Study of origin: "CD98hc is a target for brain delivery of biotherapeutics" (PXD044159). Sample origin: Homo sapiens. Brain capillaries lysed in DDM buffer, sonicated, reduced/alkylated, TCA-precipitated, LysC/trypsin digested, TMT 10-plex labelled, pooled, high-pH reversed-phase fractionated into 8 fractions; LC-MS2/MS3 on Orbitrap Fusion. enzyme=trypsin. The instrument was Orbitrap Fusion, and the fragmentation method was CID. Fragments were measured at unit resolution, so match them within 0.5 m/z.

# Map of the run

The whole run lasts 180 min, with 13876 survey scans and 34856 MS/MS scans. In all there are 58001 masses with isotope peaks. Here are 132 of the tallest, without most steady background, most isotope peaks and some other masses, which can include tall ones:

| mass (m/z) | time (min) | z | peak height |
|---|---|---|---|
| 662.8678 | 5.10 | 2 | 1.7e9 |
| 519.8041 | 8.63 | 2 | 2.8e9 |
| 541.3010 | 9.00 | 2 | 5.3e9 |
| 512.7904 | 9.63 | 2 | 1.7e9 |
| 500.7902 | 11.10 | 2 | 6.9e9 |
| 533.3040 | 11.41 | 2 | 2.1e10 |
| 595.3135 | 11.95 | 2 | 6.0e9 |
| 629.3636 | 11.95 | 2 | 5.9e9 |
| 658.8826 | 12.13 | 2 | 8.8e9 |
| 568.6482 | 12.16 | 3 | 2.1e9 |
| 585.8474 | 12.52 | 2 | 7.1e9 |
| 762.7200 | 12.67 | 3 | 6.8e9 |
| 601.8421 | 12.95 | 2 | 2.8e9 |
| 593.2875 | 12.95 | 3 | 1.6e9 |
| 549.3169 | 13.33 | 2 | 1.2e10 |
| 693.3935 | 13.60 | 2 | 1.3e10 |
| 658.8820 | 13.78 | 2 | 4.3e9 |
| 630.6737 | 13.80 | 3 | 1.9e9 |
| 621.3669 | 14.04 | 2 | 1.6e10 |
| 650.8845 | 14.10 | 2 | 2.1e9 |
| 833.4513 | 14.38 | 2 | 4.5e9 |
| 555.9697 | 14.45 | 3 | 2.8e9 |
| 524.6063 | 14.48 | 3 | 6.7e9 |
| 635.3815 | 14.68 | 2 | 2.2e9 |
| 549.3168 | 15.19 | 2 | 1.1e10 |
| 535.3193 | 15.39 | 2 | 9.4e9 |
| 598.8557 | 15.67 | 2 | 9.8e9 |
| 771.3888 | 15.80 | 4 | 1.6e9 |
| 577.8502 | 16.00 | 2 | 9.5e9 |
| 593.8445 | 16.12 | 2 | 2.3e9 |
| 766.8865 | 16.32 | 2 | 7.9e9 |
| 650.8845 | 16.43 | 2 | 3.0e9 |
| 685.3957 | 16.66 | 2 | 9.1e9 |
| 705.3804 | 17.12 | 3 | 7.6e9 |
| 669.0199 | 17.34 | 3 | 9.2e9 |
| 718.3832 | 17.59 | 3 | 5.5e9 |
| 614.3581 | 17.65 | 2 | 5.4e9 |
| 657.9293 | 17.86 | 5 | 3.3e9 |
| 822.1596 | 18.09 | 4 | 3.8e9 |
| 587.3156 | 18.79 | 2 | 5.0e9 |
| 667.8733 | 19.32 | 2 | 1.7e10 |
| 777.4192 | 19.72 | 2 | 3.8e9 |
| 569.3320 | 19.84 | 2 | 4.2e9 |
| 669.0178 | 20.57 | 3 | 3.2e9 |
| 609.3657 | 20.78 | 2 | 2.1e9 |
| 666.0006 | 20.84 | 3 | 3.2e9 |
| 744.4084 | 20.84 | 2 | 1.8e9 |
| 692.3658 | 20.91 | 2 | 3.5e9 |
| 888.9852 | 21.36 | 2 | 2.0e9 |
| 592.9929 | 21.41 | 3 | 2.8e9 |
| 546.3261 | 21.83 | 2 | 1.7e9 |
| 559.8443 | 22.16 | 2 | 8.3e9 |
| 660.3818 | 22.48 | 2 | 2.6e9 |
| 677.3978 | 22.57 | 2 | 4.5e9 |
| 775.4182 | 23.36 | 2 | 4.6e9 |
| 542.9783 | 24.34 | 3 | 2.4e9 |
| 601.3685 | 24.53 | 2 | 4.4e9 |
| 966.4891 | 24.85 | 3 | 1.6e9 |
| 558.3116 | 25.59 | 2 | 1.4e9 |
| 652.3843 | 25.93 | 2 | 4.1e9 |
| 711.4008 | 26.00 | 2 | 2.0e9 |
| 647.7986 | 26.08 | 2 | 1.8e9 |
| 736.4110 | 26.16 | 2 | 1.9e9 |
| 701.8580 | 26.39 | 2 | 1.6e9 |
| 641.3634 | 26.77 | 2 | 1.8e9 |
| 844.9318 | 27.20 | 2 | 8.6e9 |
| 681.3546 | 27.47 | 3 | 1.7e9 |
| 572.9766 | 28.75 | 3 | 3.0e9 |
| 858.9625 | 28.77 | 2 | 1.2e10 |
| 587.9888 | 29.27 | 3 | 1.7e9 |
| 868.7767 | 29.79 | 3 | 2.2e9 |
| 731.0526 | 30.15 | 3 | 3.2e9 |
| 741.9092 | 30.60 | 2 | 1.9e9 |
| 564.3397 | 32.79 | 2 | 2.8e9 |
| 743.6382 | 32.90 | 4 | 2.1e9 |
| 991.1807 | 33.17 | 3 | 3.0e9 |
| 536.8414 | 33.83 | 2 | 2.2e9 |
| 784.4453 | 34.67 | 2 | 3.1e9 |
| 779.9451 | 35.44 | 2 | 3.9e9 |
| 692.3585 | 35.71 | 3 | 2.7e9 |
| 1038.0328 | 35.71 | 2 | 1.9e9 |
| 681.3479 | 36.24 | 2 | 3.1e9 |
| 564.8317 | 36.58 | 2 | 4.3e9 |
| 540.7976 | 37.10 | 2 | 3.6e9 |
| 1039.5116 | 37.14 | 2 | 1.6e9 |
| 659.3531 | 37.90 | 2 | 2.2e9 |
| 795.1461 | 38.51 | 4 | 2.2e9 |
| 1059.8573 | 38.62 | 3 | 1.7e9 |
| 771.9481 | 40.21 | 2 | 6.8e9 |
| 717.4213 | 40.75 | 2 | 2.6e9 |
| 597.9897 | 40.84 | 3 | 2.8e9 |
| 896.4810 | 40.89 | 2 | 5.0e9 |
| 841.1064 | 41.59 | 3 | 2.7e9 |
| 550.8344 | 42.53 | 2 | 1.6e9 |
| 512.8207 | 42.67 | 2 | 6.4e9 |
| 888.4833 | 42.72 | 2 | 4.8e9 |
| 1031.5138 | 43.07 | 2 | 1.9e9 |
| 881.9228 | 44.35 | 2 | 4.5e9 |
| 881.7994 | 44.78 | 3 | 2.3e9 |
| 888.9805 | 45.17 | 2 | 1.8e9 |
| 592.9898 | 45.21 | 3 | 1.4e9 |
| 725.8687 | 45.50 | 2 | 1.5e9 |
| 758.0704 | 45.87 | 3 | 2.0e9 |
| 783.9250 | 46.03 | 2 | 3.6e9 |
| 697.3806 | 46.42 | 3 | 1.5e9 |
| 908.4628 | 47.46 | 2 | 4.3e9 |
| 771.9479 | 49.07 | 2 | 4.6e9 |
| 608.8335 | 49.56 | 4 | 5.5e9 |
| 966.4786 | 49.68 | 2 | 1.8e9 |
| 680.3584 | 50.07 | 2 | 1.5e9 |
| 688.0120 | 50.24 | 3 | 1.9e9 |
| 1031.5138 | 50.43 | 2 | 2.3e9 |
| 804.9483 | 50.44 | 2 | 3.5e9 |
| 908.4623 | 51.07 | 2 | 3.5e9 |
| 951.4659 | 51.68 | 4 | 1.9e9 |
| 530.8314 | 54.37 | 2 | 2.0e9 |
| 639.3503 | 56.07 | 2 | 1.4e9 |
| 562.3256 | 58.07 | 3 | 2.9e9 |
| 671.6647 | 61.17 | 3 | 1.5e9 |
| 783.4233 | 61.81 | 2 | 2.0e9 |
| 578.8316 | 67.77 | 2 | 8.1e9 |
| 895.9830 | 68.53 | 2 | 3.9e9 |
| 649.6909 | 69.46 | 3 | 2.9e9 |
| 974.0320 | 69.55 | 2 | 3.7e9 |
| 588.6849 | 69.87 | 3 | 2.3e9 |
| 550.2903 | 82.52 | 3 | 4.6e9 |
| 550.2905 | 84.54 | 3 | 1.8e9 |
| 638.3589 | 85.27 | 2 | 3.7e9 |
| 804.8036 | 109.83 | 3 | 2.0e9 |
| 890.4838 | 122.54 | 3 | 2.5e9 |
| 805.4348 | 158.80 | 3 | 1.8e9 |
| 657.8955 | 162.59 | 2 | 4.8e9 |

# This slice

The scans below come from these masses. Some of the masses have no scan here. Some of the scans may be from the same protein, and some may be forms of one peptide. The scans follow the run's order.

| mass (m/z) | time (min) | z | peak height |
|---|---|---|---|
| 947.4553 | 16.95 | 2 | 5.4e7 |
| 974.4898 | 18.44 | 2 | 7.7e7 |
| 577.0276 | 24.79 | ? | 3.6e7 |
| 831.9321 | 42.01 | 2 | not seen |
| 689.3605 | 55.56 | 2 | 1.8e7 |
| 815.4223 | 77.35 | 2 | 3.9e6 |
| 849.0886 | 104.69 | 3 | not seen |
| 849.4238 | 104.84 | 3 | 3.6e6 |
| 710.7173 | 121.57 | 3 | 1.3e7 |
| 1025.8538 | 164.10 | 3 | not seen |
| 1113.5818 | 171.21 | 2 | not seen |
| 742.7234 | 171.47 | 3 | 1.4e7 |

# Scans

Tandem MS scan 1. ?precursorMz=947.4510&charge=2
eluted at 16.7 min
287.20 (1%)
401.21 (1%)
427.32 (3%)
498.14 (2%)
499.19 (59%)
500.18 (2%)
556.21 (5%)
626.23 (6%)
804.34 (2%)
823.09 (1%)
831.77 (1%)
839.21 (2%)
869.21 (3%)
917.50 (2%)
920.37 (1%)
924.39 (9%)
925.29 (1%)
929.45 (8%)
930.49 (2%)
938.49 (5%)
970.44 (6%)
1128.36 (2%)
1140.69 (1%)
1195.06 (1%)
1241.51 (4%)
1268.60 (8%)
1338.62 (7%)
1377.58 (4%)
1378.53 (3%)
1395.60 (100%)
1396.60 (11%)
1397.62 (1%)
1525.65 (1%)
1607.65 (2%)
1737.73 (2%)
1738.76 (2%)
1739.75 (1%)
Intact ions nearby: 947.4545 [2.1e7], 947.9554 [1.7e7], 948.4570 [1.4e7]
Proposed peptide: [+229.1629]-GPDGPP[+15.9949]GFP[+15.9949]GQP[+15.9949]GSHGR (prob. 0.75)
Source protein: Collagen alpha-4(IV) chain (COL4A4, P53420), if the peptide is right
Annotation: b3+ 499.19, b3+ isotope 500.18, b4+ 556.21, y6+ 626.23, y9+ 924.39, y9+ isotope 925.29, parent-H2O++ 938.49, b8+ 970.44, y12+ 1241.51, b11+ 1268.60, y13+ 1338.62, y14-H2O+ 1377.58, y14+ 1395.60, y14+ isotope 1396.60, b14+ 1525.65, y16+ 1607.65

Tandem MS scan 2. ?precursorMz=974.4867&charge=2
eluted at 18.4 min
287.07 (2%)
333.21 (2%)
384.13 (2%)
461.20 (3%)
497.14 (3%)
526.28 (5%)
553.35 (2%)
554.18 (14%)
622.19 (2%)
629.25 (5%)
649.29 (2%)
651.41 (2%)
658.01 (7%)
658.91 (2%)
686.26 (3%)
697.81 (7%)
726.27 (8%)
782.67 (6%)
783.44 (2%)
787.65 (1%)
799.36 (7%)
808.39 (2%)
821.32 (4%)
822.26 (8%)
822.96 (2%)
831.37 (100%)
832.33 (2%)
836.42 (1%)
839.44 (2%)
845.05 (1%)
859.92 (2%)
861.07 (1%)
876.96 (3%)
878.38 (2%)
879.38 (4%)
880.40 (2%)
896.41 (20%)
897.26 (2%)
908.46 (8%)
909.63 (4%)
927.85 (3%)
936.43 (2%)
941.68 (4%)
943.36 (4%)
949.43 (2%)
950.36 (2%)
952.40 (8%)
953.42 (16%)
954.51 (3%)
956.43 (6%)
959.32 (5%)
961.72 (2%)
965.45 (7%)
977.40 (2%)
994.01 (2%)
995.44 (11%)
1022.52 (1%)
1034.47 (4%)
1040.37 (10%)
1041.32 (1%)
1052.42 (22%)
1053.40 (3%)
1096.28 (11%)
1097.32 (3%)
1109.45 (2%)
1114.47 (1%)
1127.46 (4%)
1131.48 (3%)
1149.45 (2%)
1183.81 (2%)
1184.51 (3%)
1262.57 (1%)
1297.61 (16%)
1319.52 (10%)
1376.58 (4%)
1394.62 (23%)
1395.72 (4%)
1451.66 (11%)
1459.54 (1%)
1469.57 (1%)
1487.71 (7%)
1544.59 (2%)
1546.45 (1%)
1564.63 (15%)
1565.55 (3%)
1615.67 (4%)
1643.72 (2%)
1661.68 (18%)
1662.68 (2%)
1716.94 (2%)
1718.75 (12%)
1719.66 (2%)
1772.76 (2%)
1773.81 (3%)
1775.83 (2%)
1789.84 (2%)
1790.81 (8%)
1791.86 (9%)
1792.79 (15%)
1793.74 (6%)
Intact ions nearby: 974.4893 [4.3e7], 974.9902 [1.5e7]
Proposed peptide: [+229.1629]-GPP[+15.9949]GPP[+15.9949]GSSGPP[+15.9949]GPAGATGR (prob. 0.90)
Source protein: Collagen alpha-4(IV) chain (COL4A4, P53420)
Annotation: b1+ 287.07, b2+ 384.13, y5+ 461.20, b3+ 497.14, a4+ 526.28, b4+ 554.18, y7+ 629.25, y15++ 649.29, b5+ 651.41, y8+ 686.26, y16++ 697.81, y17++ 726.27, y9+ 799.36, b7+ 821.32, y19++ 831.37, y10-H2O+ 878.38, y10-NH3+ 879.38, y10+ 896.41, y10+ isotope 897.26, b8+ 908.46, b8+ isotope 909.63, y11+ 953.42, y11+ isotope 954.51, parent-H2O++ 965.45, b9-H2O+ 977.40, b9+ 995.44, b10-H2O+ 1034.47, y12+ 1040.37, y12+ isotope 1041.32, b10+ 1052.42, b10+ isotope 1053.40, y13+ 1127.46, b11-H2O+ 1131.48, b11+ 1149.45, y14+ 1184.51, b12+ 1262.57, y15+ 1297.61, b13+ 1319.52, y16-H2O+ 1376.58, y16+ 1394.62, y16+ isotope 1395.72, y17+ 1451.66, b15+ 1487.71, b16+ 1544.59, y18+ 1564.63, y18+ isotope 1565.55, b17+ 1615.67, y19-H2O+ 1643.72, y19+ 1661.68, y19+ isotope 1662.68, b19+ 1773.81

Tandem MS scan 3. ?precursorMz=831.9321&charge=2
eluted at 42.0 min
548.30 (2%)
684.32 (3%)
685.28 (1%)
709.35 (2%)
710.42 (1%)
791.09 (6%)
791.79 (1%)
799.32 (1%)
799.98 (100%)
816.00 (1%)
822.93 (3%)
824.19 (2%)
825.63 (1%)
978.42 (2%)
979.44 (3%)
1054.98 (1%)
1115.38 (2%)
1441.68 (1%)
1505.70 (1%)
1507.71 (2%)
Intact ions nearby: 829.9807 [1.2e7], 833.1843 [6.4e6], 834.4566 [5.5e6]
Proposed peptide: [+229.1629]-GYQM[+15.9949]NFETAK[+229.1629] (prob. 0.50)
Source protein: Non-selective voltage-gated ion channel VDAC1 (VDAC1, P21796), if the peptide is right
Annotation: y3+ 548.30, parent-H2O++ 822.93, b7+ 1115.38

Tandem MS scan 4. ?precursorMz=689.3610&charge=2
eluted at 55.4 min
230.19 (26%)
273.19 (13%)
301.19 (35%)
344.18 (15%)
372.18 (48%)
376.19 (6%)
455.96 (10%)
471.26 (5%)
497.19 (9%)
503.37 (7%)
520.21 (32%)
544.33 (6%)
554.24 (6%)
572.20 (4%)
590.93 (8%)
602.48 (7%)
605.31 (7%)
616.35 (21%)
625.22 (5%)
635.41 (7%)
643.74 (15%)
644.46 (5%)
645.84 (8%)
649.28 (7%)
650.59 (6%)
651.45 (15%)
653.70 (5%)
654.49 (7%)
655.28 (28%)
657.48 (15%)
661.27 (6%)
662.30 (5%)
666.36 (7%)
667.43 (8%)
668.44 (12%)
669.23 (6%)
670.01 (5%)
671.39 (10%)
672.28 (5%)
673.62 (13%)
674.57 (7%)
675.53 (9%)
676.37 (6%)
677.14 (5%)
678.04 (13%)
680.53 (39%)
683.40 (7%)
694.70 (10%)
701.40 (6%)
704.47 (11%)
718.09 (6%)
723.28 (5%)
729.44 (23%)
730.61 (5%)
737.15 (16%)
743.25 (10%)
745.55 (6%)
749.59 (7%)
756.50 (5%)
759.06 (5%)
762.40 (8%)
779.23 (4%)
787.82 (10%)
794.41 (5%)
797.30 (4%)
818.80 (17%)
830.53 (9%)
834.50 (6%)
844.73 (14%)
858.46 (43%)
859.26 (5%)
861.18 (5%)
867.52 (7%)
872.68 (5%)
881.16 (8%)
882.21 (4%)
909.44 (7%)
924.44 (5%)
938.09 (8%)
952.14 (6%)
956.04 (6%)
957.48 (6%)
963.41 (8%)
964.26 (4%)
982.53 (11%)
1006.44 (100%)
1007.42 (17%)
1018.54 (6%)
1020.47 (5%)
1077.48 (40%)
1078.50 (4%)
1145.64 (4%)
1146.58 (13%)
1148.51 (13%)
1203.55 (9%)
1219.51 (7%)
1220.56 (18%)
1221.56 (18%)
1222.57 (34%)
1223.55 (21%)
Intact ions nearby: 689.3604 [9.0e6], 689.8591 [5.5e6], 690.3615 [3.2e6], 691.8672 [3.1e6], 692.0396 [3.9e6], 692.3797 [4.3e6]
Proposed peptide: [+229.1629]-AAPFLEC[+57.0215]QGR (prob. 0.99)
Source protein: Collagen alpha-4(IV) chain (COL4A4, P53420)
Annotation: a1+ 273.19, b1+ 301.19, a2+ 344.18, b2+ 372.18, y4+ 520.21, b4+ 616.35, y5+ 649.28, parent-H2O++ 680.53, a5+ 701.40, b5+ 729.44, b5+ isotope 730.61, y6+ 762.40, b6+ 858.46, y7+ 909.44, y8+ 1006.44, y8+ isotope 1007.42, b7+ 1018.54, y9+ 1077.48, y9+ isotope 1078.50, b8+ 1146.58, b9+ 1203.55

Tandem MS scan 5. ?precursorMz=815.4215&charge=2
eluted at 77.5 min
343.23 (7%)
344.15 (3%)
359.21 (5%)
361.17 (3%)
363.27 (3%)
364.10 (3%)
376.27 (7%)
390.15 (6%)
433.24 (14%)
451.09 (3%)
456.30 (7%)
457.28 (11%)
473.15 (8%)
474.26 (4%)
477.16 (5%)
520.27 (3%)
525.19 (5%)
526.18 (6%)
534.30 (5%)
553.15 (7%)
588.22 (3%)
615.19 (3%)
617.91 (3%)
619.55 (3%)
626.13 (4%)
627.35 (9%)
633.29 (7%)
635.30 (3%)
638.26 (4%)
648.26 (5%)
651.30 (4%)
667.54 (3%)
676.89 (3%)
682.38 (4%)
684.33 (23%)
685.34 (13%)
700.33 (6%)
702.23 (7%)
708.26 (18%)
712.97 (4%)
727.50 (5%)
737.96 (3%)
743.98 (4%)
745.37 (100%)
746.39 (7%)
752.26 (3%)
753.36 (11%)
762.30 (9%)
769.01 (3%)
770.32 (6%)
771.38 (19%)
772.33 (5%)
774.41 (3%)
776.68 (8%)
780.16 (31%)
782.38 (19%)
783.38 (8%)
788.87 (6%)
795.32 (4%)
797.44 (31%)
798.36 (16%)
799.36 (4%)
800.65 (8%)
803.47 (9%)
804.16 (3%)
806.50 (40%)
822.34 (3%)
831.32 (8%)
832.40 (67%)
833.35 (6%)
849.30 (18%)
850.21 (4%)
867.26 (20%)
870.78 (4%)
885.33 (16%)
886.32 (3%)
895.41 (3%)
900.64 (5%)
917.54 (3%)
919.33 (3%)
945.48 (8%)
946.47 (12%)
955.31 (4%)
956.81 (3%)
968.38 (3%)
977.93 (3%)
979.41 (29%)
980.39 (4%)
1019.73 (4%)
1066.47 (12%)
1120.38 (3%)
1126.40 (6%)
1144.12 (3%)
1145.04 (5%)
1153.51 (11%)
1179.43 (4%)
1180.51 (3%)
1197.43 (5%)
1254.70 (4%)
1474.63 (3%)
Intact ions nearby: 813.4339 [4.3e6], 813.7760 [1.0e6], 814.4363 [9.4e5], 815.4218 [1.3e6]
Proposed peptide: LTFDSSFSPNTGK[+229.1629] (prob. 0.99)
Source protein: Non-selective voltage-gated ion channel VDAC1 (VDAC1, P21796)
Annotation: y1-NH3+ 359.21, y1+ 376.27, y2+ 433.24, b4+ 477.16, y3+ 534.30, b6-H2O+ 633.29, y4+ 648.26, b6+ 651.30, y11++ 708.26, y5+ 745.37, y5+ isotope 746.39, a7+ 770.32, parent-H2O++ 806.50, y6+ 832.40, y6+ isotope 833.35, b8-H2O+ 867.26, b8+ 885.33, b8+ isotope 886.32, y7+ 979.41, y7+ isotope 980.39, y8+ 1066.47, y9+ 1153.51, b11-H2O+ 1179.43, b11+ 1197.43

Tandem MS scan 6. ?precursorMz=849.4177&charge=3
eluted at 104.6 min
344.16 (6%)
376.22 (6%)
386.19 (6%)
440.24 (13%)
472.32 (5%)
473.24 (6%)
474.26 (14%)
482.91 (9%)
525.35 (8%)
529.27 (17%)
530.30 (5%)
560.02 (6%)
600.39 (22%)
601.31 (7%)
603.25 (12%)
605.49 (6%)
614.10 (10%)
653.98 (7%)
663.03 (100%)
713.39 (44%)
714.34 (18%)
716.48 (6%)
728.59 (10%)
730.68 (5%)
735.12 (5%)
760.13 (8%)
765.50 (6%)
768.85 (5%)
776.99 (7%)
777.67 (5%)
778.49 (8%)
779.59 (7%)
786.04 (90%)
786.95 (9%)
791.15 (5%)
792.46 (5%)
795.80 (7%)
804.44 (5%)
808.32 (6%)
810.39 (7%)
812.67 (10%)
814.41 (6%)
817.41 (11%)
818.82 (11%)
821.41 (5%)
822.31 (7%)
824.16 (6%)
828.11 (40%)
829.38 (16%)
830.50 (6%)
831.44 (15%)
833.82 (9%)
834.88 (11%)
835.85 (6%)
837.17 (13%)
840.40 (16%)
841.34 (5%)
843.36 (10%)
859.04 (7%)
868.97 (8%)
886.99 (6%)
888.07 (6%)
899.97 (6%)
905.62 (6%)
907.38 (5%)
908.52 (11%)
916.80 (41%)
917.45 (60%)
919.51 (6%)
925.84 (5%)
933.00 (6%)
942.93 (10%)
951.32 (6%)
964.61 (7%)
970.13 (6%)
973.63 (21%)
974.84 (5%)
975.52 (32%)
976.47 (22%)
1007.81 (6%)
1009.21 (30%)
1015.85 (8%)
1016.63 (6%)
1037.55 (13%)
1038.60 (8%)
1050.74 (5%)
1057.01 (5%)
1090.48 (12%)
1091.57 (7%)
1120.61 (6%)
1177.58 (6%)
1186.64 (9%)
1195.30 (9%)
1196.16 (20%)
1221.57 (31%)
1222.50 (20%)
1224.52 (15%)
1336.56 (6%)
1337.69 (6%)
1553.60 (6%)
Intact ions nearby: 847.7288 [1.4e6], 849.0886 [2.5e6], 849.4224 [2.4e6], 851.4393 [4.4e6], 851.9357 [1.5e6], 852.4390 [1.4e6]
Proposed peptide: [+229.1629]-REHINLGC[+57.0215]DMDFDIAGPSIR with an M+1 precursor (prob. 0.45)
Source protein: Non-selective voltage-gated ion channel VDAC1 (VDAC1, P21796), if the peptide is right
Annotation: b1+ 386.19, b5++ 440.24, y4+ 472.32, b7++ 525.35, y5+ 529.27, y5+ isotope 530.30, y6+ 600.39, y6+ isotope 601.31, b9++ 663.03, y7+ 713.39, y7+ isotope 714.34, b10++ 728.59, b4+ 765.50, b11++ 786.04, y8-H2O+ 810.39, y15++ 833.82, parent-H2O+++ 843.36, b13++ 916.80, b14++ 973.63, y9+ 975.52, y9+ isotope 976.47, b15++ 1009.21, y18++ 1015.85, b16++ 1037.55, y10+ 1090.48, y10+ isotope 1091.57, y11+ 1221.57, y11+ isotope 1222.50, y12+ 1336.56, y12+ isotope 1337.69, y14+ 1553.60

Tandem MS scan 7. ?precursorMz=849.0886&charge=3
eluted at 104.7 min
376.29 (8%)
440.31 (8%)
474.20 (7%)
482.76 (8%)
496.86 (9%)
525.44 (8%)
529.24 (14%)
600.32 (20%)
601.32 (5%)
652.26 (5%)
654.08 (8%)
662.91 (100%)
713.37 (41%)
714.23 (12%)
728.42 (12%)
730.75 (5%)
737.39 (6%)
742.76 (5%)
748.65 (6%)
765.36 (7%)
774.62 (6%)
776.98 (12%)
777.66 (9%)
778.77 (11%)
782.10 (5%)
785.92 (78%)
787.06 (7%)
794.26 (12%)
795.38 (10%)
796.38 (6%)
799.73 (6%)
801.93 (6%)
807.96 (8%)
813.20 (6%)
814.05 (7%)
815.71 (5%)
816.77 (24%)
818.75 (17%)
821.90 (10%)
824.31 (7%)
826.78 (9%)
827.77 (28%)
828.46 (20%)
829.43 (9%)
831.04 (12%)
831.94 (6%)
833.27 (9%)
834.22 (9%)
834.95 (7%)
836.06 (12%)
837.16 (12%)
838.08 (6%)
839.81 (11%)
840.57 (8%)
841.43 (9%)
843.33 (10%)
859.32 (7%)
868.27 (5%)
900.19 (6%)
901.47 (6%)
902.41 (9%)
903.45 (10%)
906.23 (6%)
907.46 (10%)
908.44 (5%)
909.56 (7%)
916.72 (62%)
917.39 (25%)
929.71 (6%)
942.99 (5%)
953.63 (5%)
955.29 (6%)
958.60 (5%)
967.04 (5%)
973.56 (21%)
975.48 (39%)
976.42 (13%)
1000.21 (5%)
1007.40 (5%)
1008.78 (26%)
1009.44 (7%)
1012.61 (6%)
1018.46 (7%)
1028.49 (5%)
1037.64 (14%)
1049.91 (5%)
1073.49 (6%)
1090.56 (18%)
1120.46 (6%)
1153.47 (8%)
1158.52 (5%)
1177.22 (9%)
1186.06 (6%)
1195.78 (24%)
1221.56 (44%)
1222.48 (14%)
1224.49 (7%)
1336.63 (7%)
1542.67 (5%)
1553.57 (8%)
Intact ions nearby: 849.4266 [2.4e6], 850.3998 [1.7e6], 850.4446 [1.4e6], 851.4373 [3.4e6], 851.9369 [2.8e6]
Proposed peptide: [+229.1629]-REHINLGC[+57.0215]DMDFDIAGPSIR (prob. 0.99)
Source protein: Non-selective voltage-gated ion channel VDAC1 (VDAC1, P21796)
Annotation: b5++ 440.31, b6++ 496.86, y5+ 529.24, y6+ 600.32, y6+ isotope 601.32, b3+ 652.26, b9++ 662.91, y7+ 713.37, y7+ isotope 714.23, b10++ 728.42, a4+ 737.39, b4+ 765.36, b11++ 785.92, y8+ 828.46, y8+ isotope 829.43, parent-H2O+++ 843.33, b12++ 859.32, b13++ 916.72, b14++ 973.56, y9+ 975.48, y9+ isotope 976.42, b16++ 1037.64, y10-NH3+ 1073.49, y10+ 1090.56, b19-H2O++ 1177.22, b19++ 1186.06, y11+ 1221.56, y11+ isotope 1222.48, y12+ 1336.63, y14+ 1553.57

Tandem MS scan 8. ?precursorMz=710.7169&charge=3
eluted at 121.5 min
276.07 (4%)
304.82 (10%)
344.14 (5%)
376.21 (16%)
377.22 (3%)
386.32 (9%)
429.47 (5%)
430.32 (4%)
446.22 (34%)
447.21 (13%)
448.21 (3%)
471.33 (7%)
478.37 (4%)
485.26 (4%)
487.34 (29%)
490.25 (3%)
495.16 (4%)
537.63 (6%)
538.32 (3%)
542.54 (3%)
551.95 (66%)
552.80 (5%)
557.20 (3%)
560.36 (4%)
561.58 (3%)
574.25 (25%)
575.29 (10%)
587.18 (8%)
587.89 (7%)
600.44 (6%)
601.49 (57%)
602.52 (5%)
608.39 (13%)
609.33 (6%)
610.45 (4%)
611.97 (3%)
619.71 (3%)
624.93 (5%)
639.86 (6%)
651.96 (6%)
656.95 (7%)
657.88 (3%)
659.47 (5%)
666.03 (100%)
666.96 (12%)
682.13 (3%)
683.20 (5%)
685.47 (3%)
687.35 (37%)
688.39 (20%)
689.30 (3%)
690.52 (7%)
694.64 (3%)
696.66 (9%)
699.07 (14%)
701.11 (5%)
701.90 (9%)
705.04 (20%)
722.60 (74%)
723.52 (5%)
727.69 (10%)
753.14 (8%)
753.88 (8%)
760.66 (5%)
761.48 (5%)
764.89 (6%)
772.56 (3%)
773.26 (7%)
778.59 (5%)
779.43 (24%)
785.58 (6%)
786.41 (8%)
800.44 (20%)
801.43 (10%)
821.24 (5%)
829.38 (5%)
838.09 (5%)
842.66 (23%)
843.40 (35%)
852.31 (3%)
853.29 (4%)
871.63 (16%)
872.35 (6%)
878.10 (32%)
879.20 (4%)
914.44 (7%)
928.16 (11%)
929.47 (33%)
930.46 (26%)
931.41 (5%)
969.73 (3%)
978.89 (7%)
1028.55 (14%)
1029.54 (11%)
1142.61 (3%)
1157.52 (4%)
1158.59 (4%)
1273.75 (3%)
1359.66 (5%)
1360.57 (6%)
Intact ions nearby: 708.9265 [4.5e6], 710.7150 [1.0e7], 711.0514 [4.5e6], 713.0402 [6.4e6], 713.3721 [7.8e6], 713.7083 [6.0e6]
Proposed peptide: [+229.1629]-GALHYSDEVEIIQGLTR (prob. 0.99)
Source protein: Collagen alpha-1(VI) chain (COL6A1, P12109)
Annotation: y2+ 276.07, b4++ 304.82, b5++ 386.32, y4+ 446.22, y4+ isotope 447.21, b3+ 471.33, b7++ 487.34, b8++ 551.95, y5-NH3+ 557.20, y5+ 574.25, y5+ isotope 575.29, b9++ 601.49, b4+ 608.39, b4+ isotope 609.33, b10++ 666.03, y6+ 687.35, y6+ isotope 688.39, parent-H2O+++ 705.04, b11++ 722.60, y7+ 800.44, y7+ isotope 801.43, b13++ 843.40, b14++ 871.63, y15-H2O++ 878.10, b15++ 928.16, y8+ 929.47, y9+ 1028.55, y9+ isotope 1029.54, y10+ 1157.52, y12+ 1359.66, y12+ isotope 1360.57

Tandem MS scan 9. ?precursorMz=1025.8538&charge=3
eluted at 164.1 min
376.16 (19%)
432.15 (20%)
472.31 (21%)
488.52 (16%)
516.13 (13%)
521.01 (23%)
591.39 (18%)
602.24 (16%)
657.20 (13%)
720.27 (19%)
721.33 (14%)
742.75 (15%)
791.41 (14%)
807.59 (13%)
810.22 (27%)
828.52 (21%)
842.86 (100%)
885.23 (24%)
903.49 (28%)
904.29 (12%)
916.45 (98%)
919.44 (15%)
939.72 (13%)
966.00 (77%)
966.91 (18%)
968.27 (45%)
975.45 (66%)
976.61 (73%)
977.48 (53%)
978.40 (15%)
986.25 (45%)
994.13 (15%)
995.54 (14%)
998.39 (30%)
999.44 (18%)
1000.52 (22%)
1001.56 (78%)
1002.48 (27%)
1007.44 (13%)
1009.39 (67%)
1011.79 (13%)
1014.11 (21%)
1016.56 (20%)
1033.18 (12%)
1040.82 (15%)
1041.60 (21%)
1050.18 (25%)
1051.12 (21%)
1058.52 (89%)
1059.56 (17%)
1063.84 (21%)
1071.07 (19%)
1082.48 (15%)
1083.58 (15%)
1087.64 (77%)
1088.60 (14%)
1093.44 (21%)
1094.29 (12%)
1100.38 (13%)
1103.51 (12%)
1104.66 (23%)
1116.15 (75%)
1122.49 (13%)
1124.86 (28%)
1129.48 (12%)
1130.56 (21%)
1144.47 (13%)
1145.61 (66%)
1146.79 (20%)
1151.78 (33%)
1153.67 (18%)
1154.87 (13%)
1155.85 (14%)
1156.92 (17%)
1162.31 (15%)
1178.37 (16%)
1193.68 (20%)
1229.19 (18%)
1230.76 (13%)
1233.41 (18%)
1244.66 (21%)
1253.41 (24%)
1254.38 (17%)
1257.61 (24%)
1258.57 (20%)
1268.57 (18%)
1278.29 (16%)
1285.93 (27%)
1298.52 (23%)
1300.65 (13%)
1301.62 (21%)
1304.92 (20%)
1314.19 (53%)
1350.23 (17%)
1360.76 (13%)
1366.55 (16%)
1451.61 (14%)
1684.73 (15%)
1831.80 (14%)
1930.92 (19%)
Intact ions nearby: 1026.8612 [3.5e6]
Proposed peptide: [+229.1629]-ELPSEQQEQWEAFVSGPLAETNK[+229.1629] (prob. 0.90)
Source protein: Serine/threonine-protein phosphatase 6 regulatory subunit 1 (PPP6R1, Q9UPN7)
Annotation: y1+ 376.16, b2+ 472.31, y3+ 591.39, y4+ 720.27, y5+ 791.41, b11++ 807.59, b12++ 842.86, b13++ 916.45, b14++ 966.00, b15-H2O++ 1000.52, y7+ 1001.56, y7+ isotope 1002.48, b15++ 1009.39, b7+ or y8-NH3+ 1041.60, y8+ 1058.52, y8+ isotope 1059.56, y17++ 1082.48, y9+ 1145.61, y9+ isotope 1146.79, y10+ 1244.66, b9+ 1298.52, b12+ 1684.73, b13+ 1831.80, b14+ 1930.92

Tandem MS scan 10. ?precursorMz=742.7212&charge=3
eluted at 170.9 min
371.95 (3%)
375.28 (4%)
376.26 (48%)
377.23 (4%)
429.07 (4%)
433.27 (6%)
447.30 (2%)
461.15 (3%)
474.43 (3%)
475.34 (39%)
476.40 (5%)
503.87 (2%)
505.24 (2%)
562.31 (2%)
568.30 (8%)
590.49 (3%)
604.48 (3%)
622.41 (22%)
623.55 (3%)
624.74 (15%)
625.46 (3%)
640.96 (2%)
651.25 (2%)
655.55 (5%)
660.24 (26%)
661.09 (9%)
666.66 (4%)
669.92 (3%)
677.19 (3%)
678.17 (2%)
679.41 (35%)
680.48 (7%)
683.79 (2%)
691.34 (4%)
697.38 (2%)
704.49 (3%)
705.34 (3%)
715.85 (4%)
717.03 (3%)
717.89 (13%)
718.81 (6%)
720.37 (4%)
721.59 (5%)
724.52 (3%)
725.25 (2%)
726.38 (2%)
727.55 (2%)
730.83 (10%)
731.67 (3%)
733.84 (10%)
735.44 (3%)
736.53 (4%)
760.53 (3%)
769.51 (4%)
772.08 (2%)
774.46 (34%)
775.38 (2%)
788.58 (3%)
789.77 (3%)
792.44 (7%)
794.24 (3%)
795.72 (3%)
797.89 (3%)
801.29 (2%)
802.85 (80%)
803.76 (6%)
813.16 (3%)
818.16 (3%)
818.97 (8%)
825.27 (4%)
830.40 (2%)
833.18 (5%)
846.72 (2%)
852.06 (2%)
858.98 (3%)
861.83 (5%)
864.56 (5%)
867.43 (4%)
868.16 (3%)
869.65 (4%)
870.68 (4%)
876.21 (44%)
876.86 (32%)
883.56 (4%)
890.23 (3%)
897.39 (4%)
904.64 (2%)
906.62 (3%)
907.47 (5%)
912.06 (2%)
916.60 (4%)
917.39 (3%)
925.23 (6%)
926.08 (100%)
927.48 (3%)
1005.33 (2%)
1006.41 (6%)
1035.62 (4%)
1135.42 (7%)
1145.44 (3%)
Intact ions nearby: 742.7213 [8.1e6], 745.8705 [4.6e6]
Proposed peptide: [+229.1629]-C[+57.0215]ELC[+57.0215]DVELADLGFVK[+229.1629] (prob. 0.99)
Source protein: LIM and senescent cell antigen-like-containing domain protein 2 (LIMS2, Q7Z4I7)
Annotation: y1+ 376.26, y1+ isotope 377.23, y2+ 475.34, y2+ isotope 476.40, y3+ 622.41, y3+ isotope 623.55, b8++ 624.74, b9++ or y10++ 660.24, y4+ 679.41, y4+ isotope 680.48, y11++ or b10++ 717.89, b11++ or y5-H2O+ 774.46, b12++ 802.85, b13++ 876.21, b14++ 926.08, b6+ 1006.41, b7+ 1135.42

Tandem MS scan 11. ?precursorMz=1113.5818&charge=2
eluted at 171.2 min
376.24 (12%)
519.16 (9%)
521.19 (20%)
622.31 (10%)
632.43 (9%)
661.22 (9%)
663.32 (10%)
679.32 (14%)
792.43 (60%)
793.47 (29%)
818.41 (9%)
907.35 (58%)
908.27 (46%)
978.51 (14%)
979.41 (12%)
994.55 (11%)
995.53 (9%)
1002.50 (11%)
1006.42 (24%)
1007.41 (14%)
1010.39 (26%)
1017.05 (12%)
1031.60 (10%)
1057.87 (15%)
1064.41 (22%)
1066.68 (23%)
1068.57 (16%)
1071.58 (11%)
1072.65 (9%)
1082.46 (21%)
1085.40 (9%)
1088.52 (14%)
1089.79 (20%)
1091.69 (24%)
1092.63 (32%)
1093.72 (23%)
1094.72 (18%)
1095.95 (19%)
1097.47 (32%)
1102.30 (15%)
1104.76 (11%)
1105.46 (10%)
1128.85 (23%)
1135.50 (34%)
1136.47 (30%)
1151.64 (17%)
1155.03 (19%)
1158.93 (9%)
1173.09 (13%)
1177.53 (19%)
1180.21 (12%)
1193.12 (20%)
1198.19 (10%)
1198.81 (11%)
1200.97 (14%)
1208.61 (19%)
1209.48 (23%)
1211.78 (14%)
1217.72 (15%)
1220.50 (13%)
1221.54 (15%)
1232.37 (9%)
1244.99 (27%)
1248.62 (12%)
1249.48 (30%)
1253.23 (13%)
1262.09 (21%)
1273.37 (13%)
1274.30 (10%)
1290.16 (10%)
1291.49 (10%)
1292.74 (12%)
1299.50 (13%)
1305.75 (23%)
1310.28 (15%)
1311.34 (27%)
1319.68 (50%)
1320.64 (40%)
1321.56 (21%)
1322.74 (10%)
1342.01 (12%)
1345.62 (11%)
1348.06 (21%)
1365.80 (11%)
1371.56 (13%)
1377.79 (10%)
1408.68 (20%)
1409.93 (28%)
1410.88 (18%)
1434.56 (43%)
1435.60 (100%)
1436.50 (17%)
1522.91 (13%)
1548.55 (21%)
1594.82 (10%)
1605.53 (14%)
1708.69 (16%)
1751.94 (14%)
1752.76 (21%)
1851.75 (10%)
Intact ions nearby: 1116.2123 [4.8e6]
The same neutral mass as scan 10, at another charge and at about the same time. The peaks in common include scan 10's b6+, b7+, y1+, y3+ and y4+.
Proposed peptide: [+229.1629]-C[+57.0215]ELC[+57.0215]DVELADLGFVK[+229.1629] (prob. 0.99)
Source protein: LIM and senescent cell antigen-like-containing domain protein 2 (LIMS2, Q7Z4I7)
Annotation: y1+ 376.24, b2+ 519.16, y3+ 622.31, b3+ 632.43, y4+ 679.32, y5+ or b4+ 792.43, b5+ 907.35, y7+ 978.51, b6+ 1006.42, b6+ isotope 1007.41, y8+ 1091.69, parent-H2O++ 1104.76, b7+ 1135.50, b7+ isotope 1136.47, y9+ or a8+ 1220.50, b8+ 1248.62, y10+ 1319.68, y10+ isotope 1320.64, b10+ or y11+ 1434.56, y12+ 1594.82, b13+ 1751.94

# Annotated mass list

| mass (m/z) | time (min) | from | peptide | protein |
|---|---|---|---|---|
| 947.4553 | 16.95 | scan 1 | [+229.1629]-GPDGPP[+15.9949]GFP[+15.9949]GQP[+15.9949]GSHGR (uncertain) | COL4A4, if the peptide is right |
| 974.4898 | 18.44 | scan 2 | [+229.1629]-GPP[+15.9949]GPP[+15.9949]GSSGPP[+15.9949]GPAGATGR | COL4A4 |
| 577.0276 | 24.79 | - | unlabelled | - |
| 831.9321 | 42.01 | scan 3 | [+229.1629]-GYQM[+15.9949]NFETAK[+229.1629] (uncertain) | VDAC1, if the peptide is right |
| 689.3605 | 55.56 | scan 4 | [+229.1629]-AAPFLEC[+57.0215]QGR | COL4A4 |
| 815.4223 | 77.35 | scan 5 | LTFDSSFSPNTGK[+229.1629] | VDAC1 |
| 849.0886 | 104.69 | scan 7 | [+229.1629]-REHINLGC[+57.0215]DMDFDIAGPSIR | VDAC1 |
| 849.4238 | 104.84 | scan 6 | [+229.1629]-REHINLGC[+57.0215]DMDFDIAGPSIR with an M+1 precursor (only a guess) | VDAC1, if the peptide is right |
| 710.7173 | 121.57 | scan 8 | [+229.1629]-GALHYSDEVEIIQGLTR | COL6A1 |
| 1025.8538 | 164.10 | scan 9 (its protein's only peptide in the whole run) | [+229.1629]-ELPSEQQEQWEAFVSGPLAETNK[+229.1629] | PPP6R1 (rests on one peptide) |
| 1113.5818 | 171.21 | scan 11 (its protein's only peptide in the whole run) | [+229.1629]-C[+57.0215]ELC[+57.0215]DVELADLGFVK[+229.1629] | LIMS2 (rests on one peptide) |
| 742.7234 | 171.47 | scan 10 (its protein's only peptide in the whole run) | [+229.1629]-C[+57.0215]ELC[+57.0215]DVELADLGFVK[+229.1629] | LIMS2 (rests on one peptide) |

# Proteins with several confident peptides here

- Scans 2 and 4: 2 peptides of Collagen alpha-4(IV) chain (COL4A4, P53420). These scans cover residues 1230-1249 and 1628-1637 of its 1690 residues. Scan 1 may belong here too.
- Scans 5 and 7: 2 peptides of Non-selective voltage-gated ion channel VDAC1 (VDAC1, P21796). These scans cover residues 97-109 and 120-139 of its 283 residues. Scans 3 and 6 may belong here too.